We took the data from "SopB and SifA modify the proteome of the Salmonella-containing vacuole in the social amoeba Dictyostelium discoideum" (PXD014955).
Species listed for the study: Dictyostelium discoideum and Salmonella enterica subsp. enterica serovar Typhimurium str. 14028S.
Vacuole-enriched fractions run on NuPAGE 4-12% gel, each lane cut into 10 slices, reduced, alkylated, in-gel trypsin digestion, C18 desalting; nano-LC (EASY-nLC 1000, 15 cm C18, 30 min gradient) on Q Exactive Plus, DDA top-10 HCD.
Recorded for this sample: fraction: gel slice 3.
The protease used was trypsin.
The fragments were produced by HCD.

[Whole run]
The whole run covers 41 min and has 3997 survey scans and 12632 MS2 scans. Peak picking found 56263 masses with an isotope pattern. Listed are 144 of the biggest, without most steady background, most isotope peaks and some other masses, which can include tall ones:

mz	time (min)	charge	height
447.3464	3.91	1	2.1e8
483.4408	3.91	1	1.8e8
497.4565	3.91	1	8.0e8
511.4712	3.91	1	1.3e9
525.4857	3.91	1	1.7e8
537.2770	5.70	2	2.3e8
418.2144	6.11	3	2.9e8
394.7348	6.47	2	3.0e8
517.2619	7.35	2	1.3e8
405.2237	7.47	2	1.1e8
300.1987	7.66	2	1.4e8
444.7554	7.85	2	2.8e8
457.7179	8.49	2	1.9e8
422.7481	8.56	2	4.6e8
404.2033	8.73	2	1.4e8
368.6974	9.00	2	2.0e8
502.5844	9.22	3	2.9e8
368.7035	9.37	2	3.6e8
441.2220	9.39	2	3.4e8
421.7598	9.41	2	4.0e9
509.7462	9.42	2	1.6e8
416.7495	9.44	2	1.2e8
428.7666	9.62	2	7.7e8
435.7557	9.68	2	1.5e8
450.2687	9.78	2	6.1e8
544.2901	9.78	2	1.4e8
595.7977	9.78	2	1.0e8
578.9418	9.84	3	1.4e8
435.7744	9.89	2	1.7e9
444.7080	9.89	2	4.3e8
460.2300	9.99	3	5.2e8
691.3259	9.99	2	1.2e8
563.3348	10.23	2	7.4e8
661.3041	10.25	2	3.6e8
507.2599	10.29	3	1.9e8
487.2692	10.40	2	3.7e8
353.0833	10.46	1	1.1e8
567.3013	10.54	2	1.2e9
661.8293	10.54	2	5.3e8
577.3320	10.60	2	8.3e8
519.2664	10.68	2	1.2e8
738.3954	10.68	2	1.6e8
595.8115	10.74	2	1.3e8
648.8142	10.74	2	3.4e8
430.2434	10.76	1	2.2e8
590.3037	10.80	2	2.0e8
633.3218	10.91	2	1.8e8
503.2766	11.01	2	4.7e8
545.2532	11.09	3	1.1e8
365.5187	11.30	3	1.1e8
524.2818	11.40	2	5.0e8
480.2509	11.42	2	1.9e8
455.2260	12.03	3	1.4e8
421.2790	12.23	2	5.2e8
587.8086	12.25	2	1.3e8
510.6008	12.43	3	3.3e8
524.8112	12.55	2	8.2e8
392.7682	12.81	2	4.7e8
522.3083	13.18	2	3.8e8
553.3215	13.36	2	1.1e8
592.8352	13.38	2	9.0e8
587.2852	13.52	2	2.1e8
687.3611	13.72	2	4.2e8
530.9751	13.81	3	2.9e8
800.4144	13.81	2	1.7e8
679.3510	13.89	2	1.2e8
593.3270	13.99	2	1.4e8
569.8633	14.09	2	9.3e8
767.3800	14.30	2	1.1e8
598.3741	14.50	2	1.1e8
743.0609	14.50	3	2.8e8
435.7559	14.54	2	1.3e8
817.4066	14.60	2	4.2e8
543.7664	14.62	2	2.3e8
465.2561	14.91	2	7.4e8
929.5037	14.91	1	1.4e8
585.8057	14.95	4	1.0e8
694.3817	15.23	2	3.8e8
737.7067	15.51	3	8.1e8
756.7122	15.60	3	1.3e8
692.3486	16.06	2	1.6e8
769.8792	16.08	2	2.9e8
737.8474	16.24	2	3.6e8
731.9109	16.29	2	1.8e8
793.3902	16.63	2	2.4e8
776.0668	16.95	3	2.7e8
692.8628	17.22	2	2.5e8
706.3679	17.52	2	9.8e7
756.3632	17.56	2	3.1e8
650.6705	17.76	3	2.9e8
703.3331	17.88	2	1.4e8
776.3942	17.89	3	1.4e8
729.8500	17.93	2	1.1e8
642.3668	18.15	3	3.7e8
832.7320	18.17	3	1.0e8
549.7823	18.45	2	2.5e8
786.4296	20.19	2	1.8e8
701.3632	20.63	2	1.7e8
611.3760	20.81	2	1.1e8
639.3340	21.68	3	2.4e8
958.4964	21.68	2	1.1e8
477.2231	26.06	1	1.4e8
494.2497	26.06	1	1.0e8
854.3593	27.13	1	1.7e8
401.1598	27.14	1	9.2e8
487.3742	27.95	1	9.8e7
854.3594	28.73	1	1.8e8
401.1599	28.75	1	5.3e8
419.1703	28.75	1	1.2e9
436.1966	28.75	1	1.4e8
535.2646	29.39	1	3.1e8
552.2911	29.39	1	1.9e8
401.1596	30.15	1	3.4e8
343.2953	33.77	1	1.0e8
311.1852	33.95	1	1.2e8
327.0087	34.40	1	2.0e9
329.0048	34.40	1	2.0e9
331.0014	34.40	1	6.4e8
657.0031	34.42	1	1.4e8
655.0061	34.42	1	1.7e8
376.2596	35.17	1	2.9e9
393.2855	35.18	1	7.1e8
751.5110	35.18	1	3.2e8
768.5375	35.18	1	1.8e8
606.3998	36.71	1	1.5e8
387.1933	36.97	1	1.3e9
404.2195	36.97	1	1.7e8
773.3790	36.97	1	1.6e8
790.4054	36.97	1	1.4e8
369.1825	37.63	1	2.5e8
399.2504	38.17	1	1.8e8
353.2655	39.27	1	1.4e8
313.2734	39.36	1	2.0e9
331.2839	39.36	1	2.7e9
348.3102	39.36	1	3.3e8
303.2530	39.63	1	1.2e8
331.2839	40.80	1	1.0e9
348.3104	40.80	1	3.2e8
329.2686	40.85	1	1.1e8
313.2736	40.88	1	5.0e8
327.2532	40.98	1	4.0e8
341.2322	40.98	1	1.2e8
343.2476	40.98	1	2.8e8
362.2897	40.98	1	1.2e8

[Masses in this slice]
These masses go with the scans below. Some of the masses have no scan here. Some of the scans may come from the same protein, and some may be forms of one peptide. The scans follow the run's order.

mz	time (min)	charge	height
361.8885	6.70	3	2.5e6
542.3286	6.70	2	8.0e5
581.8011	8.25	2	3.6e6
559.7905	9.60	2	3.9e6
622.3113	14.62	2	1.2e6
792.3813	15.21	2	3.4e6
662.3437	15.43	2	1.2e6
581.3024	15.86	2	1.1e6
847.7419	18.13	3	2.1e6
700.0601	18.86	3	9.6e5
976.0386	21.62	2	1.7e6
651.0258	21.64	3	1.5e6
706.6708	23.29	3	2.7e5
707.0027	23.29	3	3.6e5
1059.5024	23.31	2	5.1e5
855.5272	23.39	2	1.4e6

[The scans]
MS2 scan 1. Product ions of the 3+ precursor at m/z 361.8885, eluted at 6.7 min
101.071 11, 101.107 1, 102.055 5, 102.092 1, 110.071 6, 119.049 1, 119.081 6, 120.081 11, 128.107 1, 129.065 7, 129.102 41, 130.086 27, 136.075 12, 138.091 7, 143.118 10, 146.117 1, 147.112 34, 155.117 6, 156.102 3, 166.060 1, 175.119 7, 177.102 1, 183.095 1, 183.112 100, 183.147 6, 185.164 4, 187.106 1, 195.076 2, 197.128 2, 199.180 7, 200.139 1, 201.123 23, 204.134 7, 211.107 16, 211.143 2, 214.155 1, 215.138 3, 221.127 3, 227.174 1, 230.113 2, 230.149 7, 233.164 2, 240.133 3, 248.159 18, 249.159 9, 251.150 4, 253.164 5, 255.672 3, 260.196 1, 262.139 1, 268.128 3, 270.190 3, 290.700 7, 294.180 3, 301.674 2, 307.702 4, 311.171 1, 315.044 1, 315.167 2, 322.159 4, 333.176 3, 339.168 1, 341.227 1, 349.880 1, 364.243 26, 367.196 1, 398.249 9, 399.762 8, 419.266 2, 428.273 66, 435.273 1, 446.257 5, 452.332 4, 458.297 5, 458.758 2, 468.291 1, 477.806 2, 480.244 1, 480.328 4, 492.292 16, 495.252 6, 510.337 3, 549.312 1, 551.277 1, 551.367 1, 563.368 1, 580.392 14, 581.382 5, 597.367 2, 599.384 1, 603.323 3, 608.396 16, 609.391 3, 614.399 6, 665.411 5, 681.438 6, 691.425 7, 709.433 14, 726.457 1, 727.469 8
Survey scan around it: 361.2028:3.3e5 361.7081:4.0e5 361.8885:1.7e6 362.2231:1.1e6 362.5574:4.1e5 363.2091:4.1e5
Labelled peaks:
ion	m/z
imm(K)	101.107
a1	102.055
y1-18	129.102
y1-17	130.086
y1	147.112
a2	201.123
b2-18	211.107
y2-18	230.149
y2	248.159
b3-18	268.128
y5^2+	307.702
b4-18	339.168
AIR internal	341.227
y6^2+	364.243
GAIR internal	398.249
y7^2+	399.762
y8-18^2+	419.266
y8^2+	428.273
y4	458.297
RPIT internal	468.291
y9^2+	477.806
IRPI internal	480.328
y5-17	597.367
y5	614.399
Candidate: EVGAIRPITK (99%)
Protein: Aminoadipic semialdehyde synthase (aass, Q54P64)

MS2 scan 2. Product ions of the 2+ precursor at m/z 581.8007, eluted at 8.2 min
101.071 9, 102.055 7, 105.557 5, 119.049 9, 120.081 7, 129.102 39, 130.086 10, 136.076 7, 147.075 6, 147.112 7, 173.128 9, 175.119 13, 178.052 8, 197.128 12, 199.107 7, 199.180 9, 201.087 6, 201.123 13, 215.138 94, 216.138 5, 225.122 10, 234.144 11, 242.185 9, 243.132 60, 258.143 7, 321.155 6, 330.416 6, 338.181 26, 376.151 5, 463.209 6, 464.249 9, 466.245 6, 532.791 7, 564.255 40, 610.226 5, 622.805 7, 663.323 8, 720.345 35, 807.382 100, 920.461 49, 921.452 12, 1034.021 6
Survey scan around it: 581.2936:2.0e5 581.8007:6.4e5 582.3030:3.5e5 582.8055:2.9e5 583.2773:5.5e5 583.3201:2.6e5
Labelled peaks:
ion	m/z
a1	102.055
y1-18	129.102
y1-17	130.086
y1	147.112
IS-28 internal	173.128
IS internal	201.123
a2	215.138
y2-18	216.138
b2-18	225.122
y2	234.144
b2	243.132
ISG internal	258.143
y4	463.209
y5	564.255
y6	663.323
y7	720.345
y8	807.382
y9	920.461
Candidate: EIISGVTNDSK (99%)
Protein: Aminoadipic semialdehyde synthase (aass, Q54P64)

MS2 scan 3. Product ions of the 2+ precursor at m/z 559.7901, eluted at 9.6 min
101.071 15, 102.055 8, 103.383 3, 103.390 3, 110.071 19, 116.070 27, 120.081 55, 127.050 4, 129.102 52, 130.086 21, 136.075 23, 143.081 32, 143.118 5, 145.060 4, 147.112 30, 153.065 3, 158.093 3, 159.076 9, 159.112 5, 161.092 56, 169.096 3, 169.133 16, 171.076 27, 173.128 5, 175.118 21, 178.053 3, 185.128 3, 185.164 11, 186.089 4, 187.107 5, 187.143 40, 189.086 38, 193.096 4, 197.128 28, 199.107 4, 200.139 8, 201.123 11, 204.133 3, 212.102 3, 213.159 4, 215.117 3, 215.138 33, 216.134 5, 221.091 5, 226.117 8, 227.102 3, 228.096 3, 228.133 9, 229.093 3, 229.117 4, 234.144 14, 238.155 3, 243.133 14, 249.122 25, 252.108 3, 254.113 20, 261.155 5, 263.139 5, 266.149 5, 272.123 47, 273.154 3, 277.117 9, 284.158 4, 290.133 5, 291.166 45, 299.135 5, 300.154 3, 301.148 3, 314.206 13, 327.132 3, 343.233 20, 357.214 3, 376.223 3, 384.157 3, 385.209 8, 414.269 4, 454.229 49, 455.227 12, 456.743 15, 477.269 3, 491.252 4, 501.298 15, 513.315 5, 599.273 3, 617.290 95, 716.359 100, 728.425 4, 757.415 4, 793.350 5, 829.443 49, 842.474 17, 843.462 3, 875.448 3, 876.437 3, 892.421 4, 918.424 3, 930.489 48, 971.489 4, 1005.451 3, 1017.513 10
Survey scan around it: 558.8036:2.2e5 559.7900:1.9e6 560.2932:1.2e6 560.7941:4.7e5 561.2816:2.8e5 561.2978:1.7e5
Labelled peaks:
ion	m/z
GS-18 internal	127.050
y1-18	129.102
y1-17	130.086
imm(Y)	136.075
GS internal	145.060
y1	147.112
a2	161.092
b2-18	171.076
LV-28 internal	185.164
TL-28 internal	187.143
b2	189.086
YG-28 internal	193.096
TL-18 internal	197.128
LV internal	213.159
TL internal	215.138
y2-18	216.134
YG internal	221.091
y2	234.144
VY internal	263.139
b3-18	272.123
y3-18	273.154
b3	290.133
y3	291.166
TLV internal	314.206
YY internal	327.132
LVY internal	376.223
YYG internal	384.157
b4-18	385.209
y4	454.229
y8-18^2+	456.743
TLVY internal	477.269
y5	617.290
y6	716.359
y7	829.443
y8	930.489
y9	1017.513
Candidate: TSTLVYYGSK (99%)
Protein: Aminoadipic semialdehyde synthase (aass, Q54P64)

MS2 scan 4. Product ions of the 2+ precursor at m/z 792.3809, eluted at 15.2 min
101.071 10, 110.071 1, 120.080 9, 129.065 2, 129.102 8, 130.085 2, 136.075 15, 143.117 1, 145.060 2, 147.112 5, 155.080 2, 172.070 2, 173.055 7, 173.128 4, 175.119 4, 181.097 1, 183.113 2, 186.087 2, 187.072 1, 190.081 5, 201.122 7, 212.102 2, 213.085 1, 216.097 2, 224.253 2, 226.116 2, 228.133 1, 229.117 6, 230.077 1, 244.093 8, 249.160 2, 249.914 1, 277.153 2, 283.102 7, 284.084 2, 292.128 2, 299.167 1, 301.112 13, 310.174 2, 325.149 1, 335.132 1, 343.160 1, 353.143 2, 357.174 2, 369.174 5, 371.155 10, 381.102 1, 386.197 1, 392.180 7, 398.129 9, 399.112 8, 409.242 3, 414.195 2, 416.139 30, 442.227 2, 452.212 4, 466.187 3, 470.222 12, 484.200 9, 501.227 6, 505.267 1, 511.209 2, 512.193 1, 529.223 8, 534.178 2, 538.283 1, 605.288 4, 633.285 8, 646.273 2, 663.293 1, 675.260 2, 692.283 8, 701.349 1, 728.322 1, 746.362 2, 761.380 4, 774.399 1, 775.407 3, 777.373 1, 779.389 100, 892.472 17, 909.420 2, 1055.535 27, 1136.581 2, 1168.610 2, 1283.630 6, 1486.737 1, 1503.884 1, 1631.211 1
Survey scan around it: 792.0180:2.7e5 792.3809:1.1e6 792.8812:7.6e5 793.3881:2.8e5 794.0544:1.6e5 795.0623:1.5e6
Labelled peaks:
ion	m/z
imm(Q)	101.071
y1-18	129.102
y1-17	130.085
imm(Y)	136.075
a2	145.060
y1	147.112
PG internal	155.080
b2	173.055
GQ internal	186.087
DI-28 internal	201.122
QD-28 internal	216.097
DI internal	229.117
QD internal	244.093
IY-28 internal	249.160
IY internal	277.153
b3-18	283.102
b3-17	284.084
b3	301.112
y2	310.174
QDI internal	357.174
PGSE internal	371.155
DIY internal	392.180
b4-18	398.129
b4-17	399.112
y3	409.242
GQDI internal	414.195
b4	416.139
PGSEV internal	470.222
a5	501.227
b5-18	511.209
b5-17	512.193
b5	529.223
y4	538.283
PGSEVY internal	633.285
b6-17	675.260
b6	692.283
y7-18	761.380
y7	779.389
y8	892.472
y9	1055.535
y10	1168.610
Candidate: DGQDIYIPGSEVYK (99%)
Protein: Aminoadipic semialdehyde synthase (aass, Q54P64)

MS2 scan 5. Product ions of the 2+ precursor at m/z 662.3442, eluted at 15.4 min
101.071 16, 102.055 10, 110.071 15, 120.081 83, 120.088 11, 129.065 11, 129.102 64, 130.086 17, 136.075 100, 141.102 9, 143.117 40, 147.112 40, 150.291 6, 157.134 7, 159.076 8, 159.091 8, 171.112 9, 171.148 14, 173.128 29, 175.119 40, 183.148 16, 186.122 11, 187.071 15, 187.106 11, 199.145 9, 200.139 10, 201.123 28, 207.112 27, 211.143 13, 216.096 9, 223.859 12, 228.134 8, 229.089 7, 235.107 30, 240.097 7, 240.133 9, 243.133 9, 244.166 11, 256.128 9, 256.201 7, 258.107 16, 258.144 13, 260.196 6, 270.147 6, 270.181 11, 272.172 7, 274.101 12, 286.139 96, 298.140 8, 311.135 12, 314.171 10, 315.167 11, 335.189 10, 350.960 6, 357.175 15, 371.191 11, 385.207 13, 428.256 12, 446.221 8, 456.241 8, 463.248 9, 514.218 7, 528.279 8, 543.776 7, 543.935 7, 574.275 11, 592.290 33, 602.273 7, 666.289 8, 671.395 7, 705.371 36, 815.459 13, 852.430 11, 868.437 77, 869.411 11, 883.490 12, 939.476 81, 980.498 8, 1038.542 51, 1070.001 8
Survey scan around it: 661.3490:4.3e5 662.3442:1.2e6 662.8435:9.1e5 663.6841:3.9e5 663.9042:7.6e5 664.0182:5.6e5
Labelled peaks:
ion	m/z
imm(Q)	101.071
imm(E)	102.055
y1-18	129.102
y1-17	130.086
imm(Y)	136.075
VA-28 internal	143.117
y1	147.112
a2	159.076
VA internal	171.112
VV-28 internal	171.148
b2	187.071
VV internal	199.145
AY-28 internal	207.112
QS internal	216.096
AY internal	235.107
EQ-18 internal	240.097
LE internal	243.133
EQ internal	258.107
a3	258.144
VVA internal	270.181
b3	286.139
DVV internal	314.171
y3	335.189
LEQ internal	371.191
b4	385.207
y4-17	446.221
b5	456.241
y4	463.248
y5-18	574.275
y5	592.290
y6	705.371
y7	868.437
y8	939.476
y9	1038.542
Candidate: ADVVAYLEQSTK (99%)
Protein: Cytochrome c (cytC, Q869N1)

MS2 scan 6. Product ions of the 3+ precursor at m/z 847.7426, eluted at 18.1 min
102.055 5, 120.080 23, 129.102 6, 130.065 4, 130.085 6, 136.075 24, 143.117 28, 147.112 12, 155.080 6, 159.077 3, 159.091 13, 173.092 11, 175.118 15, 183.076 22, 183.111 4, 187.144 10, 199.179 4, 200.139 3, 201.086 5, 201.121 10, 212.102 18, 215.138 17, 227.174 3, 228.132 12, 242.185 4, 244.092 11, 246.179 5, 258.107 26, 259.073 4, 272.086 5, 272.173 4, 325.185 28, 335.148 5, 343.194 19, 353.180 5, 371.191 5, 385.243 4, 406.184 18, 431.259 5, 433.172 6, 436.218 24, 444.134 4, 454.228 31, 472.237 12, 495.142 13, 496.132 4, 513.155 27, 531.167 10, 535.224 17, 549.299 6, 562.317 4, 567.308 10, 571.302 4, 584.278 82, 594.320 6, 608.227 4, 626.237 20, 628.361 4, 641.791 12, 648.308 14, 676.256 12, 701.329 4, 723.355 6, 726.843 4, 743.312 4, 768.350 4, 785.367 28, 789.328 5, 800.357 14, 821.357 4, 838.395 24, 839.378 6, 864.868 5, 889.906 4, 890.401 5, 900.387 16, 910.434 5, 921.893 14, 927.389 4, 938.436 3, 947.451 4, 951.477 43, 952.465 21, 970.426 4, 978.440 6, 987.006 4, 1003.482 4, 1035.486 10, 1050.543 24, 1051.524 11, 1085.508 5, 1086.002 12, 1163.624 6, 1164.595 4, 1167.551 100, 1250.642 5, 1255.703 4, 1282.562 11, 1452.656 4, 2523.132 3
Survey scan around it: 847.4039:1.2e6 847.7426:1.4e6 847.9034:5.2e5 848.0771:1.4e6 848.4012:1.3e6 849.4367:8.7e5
Labelled peaks:
ion	m/z
a1	102.055
PG internal	155.080
a2	173.092
y1	175.118
b2-18	183.076
IT-28 internal	187.144
LL-28 internal	199.179
LN-28 internal	200.139
b2	201.086
IT internal	215.138
LL internal	227.174
LN internal	228.132
NE internal	244.092
b3	258.107
y2	335.148
a4	343.194
b4-18	353.180
b4	371.191
GITL internal	385.243
y3	406.184
M[+15.9949]GLD internal	433.172
b5-18	454.228
b5	472.237
y4	535.224
b6-18	567.308
y10^2+	584.278
y11^2+	641.791
y5	648.308
y13^2+	726.843
y6-17	768.350
y6	785.367
y14^2+	800.357
y16-64^2+	889.906
y16-64^2+ isotope	890.401
y7	900.387
y16^2+	921.893
b18-17^2+	938.436
y17^2+	978.440
b19^2+	1003.482
y19^2+	1085.508
y19^2+ isotope	1086.002
y10	1167.551
y11	1282.562
Candidate: EAGITLLNEM[+15.9949]GLDPGIDHLEAC[+57.0215]R as its M+1 isotope (99%)
Protein: Aminoadipic semialdehyde synthase (aass, Q54P64)

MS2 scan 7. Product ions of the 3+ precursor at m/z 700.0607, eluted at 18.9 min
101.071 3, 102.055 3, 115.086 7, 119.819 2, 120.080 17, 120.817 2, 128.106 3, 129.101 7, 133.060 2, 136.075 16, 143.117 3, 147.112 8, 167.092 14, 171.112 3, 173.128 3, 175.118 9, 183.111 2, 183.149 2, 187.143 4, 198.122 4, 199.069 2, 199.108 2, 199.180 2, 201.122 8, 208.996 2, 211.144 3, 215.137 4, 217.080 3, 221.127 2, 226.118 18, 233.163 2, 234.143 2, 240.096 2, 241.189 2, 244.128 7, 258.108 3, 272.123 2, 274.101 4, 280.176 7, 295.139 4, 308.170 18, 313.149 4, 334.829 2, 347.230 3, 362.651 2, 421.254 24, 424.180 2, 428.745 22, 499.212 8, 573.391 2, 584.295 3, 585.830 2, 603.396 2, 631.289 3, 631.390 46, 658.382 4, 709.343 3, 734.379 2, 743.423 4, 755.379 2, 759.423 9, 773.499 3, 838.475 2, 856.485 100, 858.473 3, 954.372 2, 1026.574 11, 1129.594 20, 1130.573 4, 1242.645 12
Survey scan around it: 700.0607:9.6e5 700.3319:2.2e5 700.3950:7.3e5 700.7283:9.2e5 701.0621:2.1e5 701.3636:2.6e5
Labelled peaks:
ion	m/z
imm(Q)	101.071
imm(E)	102.055
GI-28 internal	143.117
a1	167.092
GI internal	171.112
y1	175.118
LP-28 internal	183.149
PQ-28 internal	198.122
SE-18 internal	199.069
PT internal	199.108
LP internal	211.144
SE internal	217.080
PQ internal	226.118
QE-18 internal	240.096
QE internal	258.108
SEG internal	274.101
a2	280.176
PQS-18 internal	295.139
b2	308.170
PQS internal	313.149
b3	421.254
y7^2+	428.745
PQSEG internal	499.212
a5	603.396
b5	631.390
y5	658.382
y7-18	838.475
y7	856.485
b10	1129.594
Candidate: [+57.0215]-HILPIPQSEGIPTQELLR (55%); alternatively H[+57.0215]ILPIPQSEGIPTQELLR (20%)
The doubt is over which residue is modified.
Protein: Aminoadipic semialdehyde synthase (aass, Q54P64), if the peptide is right

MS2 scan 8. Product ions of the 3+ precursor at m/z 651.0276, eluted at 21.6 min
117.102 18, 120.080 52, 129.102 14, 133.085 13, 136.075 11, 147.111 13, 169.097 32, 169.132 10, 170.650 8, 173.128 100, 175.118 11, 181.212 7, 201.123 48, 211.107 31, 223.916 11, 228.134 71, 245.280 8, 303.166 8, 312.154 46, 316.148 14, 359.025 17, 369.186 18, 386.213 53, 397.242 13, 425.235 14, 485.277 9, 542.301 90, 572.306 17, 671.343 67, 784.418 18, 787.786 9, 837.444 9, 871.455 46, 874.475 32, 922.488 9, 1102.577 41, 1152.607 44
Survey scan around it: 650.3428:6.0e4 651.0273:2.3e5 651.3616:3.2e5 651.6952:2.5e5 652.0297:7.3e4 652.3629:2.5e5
Labelled peaks:
ion	m/z
imm(F)	120.080
PA internal	169.097
LS-28 internal	173.128
y1	175.118
LS internal	201.123
b2-17	211.107
b2	228.134
PVD internal	312.154
y3-17	369.186
y3	386.213
PVDI internal	425.235
y4	485.277
y5	542.301
PVDIF internal	572.306
y6	671.343
y7	784.418
y8	871.455
y11	1152.607
Candidate: VQPVDIFPALSLEGVPNR (90%)
Protein: Aminoadipic semialdehyde synthase (aass, Q54P64)

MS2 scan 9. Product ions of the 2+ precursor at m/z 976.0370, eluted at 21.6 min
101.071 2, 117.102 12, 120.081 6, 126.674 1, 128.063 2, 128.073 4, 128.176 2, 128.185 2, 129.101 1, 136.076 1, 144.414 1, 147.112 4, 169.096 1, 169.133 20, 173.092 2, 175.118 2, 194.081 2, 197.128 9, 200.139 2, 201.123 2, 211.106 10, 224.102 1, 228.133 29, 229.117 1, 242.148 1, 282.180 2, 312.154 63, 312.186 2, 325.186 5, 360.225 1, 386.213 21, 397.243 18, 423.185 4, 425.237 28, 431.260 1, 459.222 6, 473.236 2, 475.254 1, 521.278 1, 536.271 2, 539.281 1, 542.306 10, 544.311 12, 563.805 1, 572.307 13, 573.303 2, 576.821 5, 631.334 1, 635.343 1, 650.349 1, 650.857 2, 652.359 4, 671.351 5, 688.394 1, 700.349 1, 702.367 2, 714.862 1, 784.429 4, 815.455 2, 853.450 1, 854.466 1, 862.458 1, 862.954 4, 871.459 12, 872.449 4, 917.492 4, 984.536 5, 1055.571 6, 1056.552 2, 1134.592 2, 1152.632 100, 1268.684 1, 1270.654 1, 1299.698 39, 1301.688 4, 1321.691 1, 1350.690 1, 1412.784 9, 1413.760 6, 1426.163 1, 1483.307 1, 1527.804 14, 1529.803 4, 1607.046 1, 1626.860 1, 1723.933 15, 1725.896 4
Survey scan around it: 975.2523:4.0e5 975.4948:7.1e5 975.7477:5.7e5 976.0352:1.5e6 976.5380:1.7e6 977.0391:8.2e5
Same neutral mass as scan 8, in a different charge state and at about the same time. Shared peaks include scan 8's b2, y1, y3, y5, y6, y7, y8 and y11.
Labelled peaks:
ion	m/z
imm(Q)	101.071
imm(F)	120.081
PA internal	169.096
PV-28 internal	169.133
y1	175.118
PV internal	197.128
a2	200.139
LS internal	201.123
b2-17	211.106
b2	228.133
DI internal	229.117
PAL internal	282.180
PVD internal	312.154
b3	325.186
y3	386.213
PVDI internal	425.237
DIFP internal	473.236
VDIF internal	475.254
b5	539.281
y5	542.306
PVDIF internal	572.307
y11^2+	576.821
b6-17	635.343
y12^2+	650.349
y12^2+ isotope	650.857
b6	652.359
y6	671.351
y7	784.429
y8-18	853.450
y16^2+	862.458
y8	871.459
y17-18^2+	917.492
y9	984.536
y10	1055.571
y11	1152.632
y12	1299.698
y13	1412.784
y14	1527.804
y15	1626.860
y16	1723.933
Candidate: VQPVDIFPALSLEGVPNR (99%)
Protein: Aminoadipic semialdehyde synthase (aass, Q54P64)

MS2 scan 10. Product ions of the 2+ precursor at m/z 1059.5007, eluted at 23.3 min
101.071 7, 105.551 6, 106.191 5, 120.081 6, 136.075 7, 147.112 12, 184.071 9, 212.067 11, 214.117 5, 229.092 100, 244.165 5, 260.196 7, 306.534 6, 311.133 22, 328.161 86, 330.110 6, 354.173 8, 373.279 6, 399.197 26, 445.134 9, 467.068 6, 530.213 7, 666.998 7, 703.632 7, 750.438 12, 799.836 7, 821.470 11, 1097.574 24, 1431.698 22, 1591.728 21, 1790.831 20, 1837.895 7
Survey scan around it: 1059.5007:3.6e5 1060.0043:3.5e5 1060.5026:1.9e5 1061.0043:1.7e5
Labelled peaks:
ion	m/z
imm(Q)	101.071
imm(F)	120.081
imm(Y)	136.075
y1	147.112
b2-17	212.067
NV internal	214.117
b2	229.092
y2	260.196
b3-17	311.133
b3	328.161
y3	373.279
b4	399.197
y6	750.438
y7	821.470
y9	1097.574
y12	1431.698
y13	1591.728
y15	1790.831
Candidate: NNVAQC[+57.0215]GNYFEAFTELLK (99%)
Protein: Aminoadipic semialdehyde synthase (aass, Q54P64)

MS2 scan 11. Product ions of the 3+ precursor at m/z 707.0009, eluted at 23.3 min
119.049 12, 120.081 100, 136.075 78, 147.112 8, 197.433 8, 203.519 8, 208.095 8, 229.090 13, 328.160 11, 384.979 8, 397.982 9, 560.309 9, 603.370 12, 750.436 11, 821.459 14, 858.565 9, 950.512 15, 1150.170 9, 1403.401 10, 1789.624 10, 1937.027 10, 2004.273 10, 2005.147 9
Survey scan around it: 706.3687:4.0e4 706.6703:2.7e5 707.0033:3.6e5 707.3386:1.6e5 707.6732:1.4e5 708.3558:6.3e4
Labelled peaks:
ion	m/z
imm(F)	120.081
imm(Y)	136.075
y1	147.112
b2	229.090
b3	328.160
y5	603.370
y6	750.436
y8	950.512
Candidate: NNVAQC[+57.0215]GNYFEAFTELLK as its M+1 isotope (50%); alternatively NNVAQC[+57.0215]GN[+0.9840]YFEAFTELLK (30%); alternatively NNVAQ[+0.9840]C[+57.0215]GNYFEAFTELLK (5%)
Deamidation and a 13C precursor both add about 1 Da.
Protein: Aminoadipic semialdehyde synthase (aass, Q54P64)

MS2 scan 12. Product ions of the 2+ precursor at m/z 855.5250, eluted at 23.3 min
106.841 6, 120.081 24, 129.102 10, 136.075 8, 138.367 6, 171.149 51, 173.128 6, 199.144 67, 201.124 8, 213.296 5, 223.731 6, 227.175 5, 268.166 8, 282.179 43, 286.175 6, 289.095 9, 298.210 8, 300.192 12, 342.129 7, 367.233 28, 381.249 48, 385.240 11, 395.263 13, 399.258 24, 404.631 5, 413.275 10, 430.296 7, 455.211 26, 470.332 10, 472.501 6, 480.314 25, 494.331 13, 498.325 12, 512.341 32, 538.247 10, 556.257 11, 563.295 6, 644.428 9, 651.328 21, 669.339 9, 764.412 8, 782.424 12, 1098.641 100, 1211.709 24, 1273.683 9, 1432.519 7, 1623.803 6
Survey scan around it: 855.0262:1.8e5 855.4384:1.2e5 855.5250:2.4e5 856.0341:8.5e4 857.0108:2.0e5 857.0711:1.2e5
Labelled peaks:
ion	m/z
y1-18	129.102
a2	171.149
b2	199.144
y2-17	201.124
LL internal	227.175
VVS-18 internal	268.166
VVS internal	286.175
b3	298.210
y3-17	300.192
PDE internal	342.129
b4-18	367.233
b4	385.240
VVSL internal	399.258
y4-17	413.275
y4	430.296
LPDE internal	455.211
a5	470.332
b5-18	480.314
b5	498.325
PDELT internal	556.257
y6	644.428
PDELTI internal	669.339
y10	1098.641
y11	1211.709
Candidate: VVVSLLPDELTILVAK as its M+1 isotope (90%)
Protein: Aminoadipic semialdehyde synthase (aass, Q54P64)

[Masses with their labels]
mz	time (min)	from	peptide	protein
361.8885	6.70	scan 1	EVGAIRPITK	aass
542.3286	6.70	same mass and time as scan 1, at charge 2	EVGAIRPITK	aass
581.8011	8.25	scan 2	EIISGVTNDSK	aass
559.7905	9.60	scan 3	TSTLVYYGSK	aass
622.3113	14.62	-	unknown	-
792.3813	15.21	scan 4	DGQDIYIPGSEVYK	aass
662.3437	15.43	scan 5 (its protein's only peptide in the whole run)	ADVVAYLEQSTK	cytC (rests on one peptide)
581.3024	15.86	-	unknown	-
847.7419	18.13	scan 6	EAGITLLNEM[+15.9949]GLDPGIDHLEAC[+57.0215]R as its M+1 isotope	aass
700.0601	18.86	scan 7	[+57.0215]-HILPIPQSEGIPTQELLR (uncertain)	aass, if the peptide is right
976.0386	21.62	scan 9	VQPVDIFPALSLEGVPNR	aass
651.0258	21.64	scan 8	VQPVDIFPALSLEGVPNR	aass
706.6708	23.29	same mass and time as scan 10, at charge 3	NNVAQC[+57.0215]GNYFEAFTELLK	aass
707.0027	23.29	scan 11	NNVAQC[+57.0215]GNYFEAFTELLK as its M+1 isotope (uncertain)	aass
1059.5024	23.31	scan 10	NNVAQC[+57.0215]GNYFEAFTELLK	aass
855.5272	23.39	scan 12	VVVSLLPDELTILVAK as its M+1 isotope	aass

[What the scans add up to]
- Scans 1, 2, 3, 4, 6, 8, 9, 10, 11 and 12: 8 peptides of Aminoadipic semialdehyde synthase (aass, Q54P64). These scans cover residues 520-535, 563-585, 627-637, 641-654, 656-673, 789-806, 838-847 and 874-883 of its 909 residues. Scan 7 may belong here too.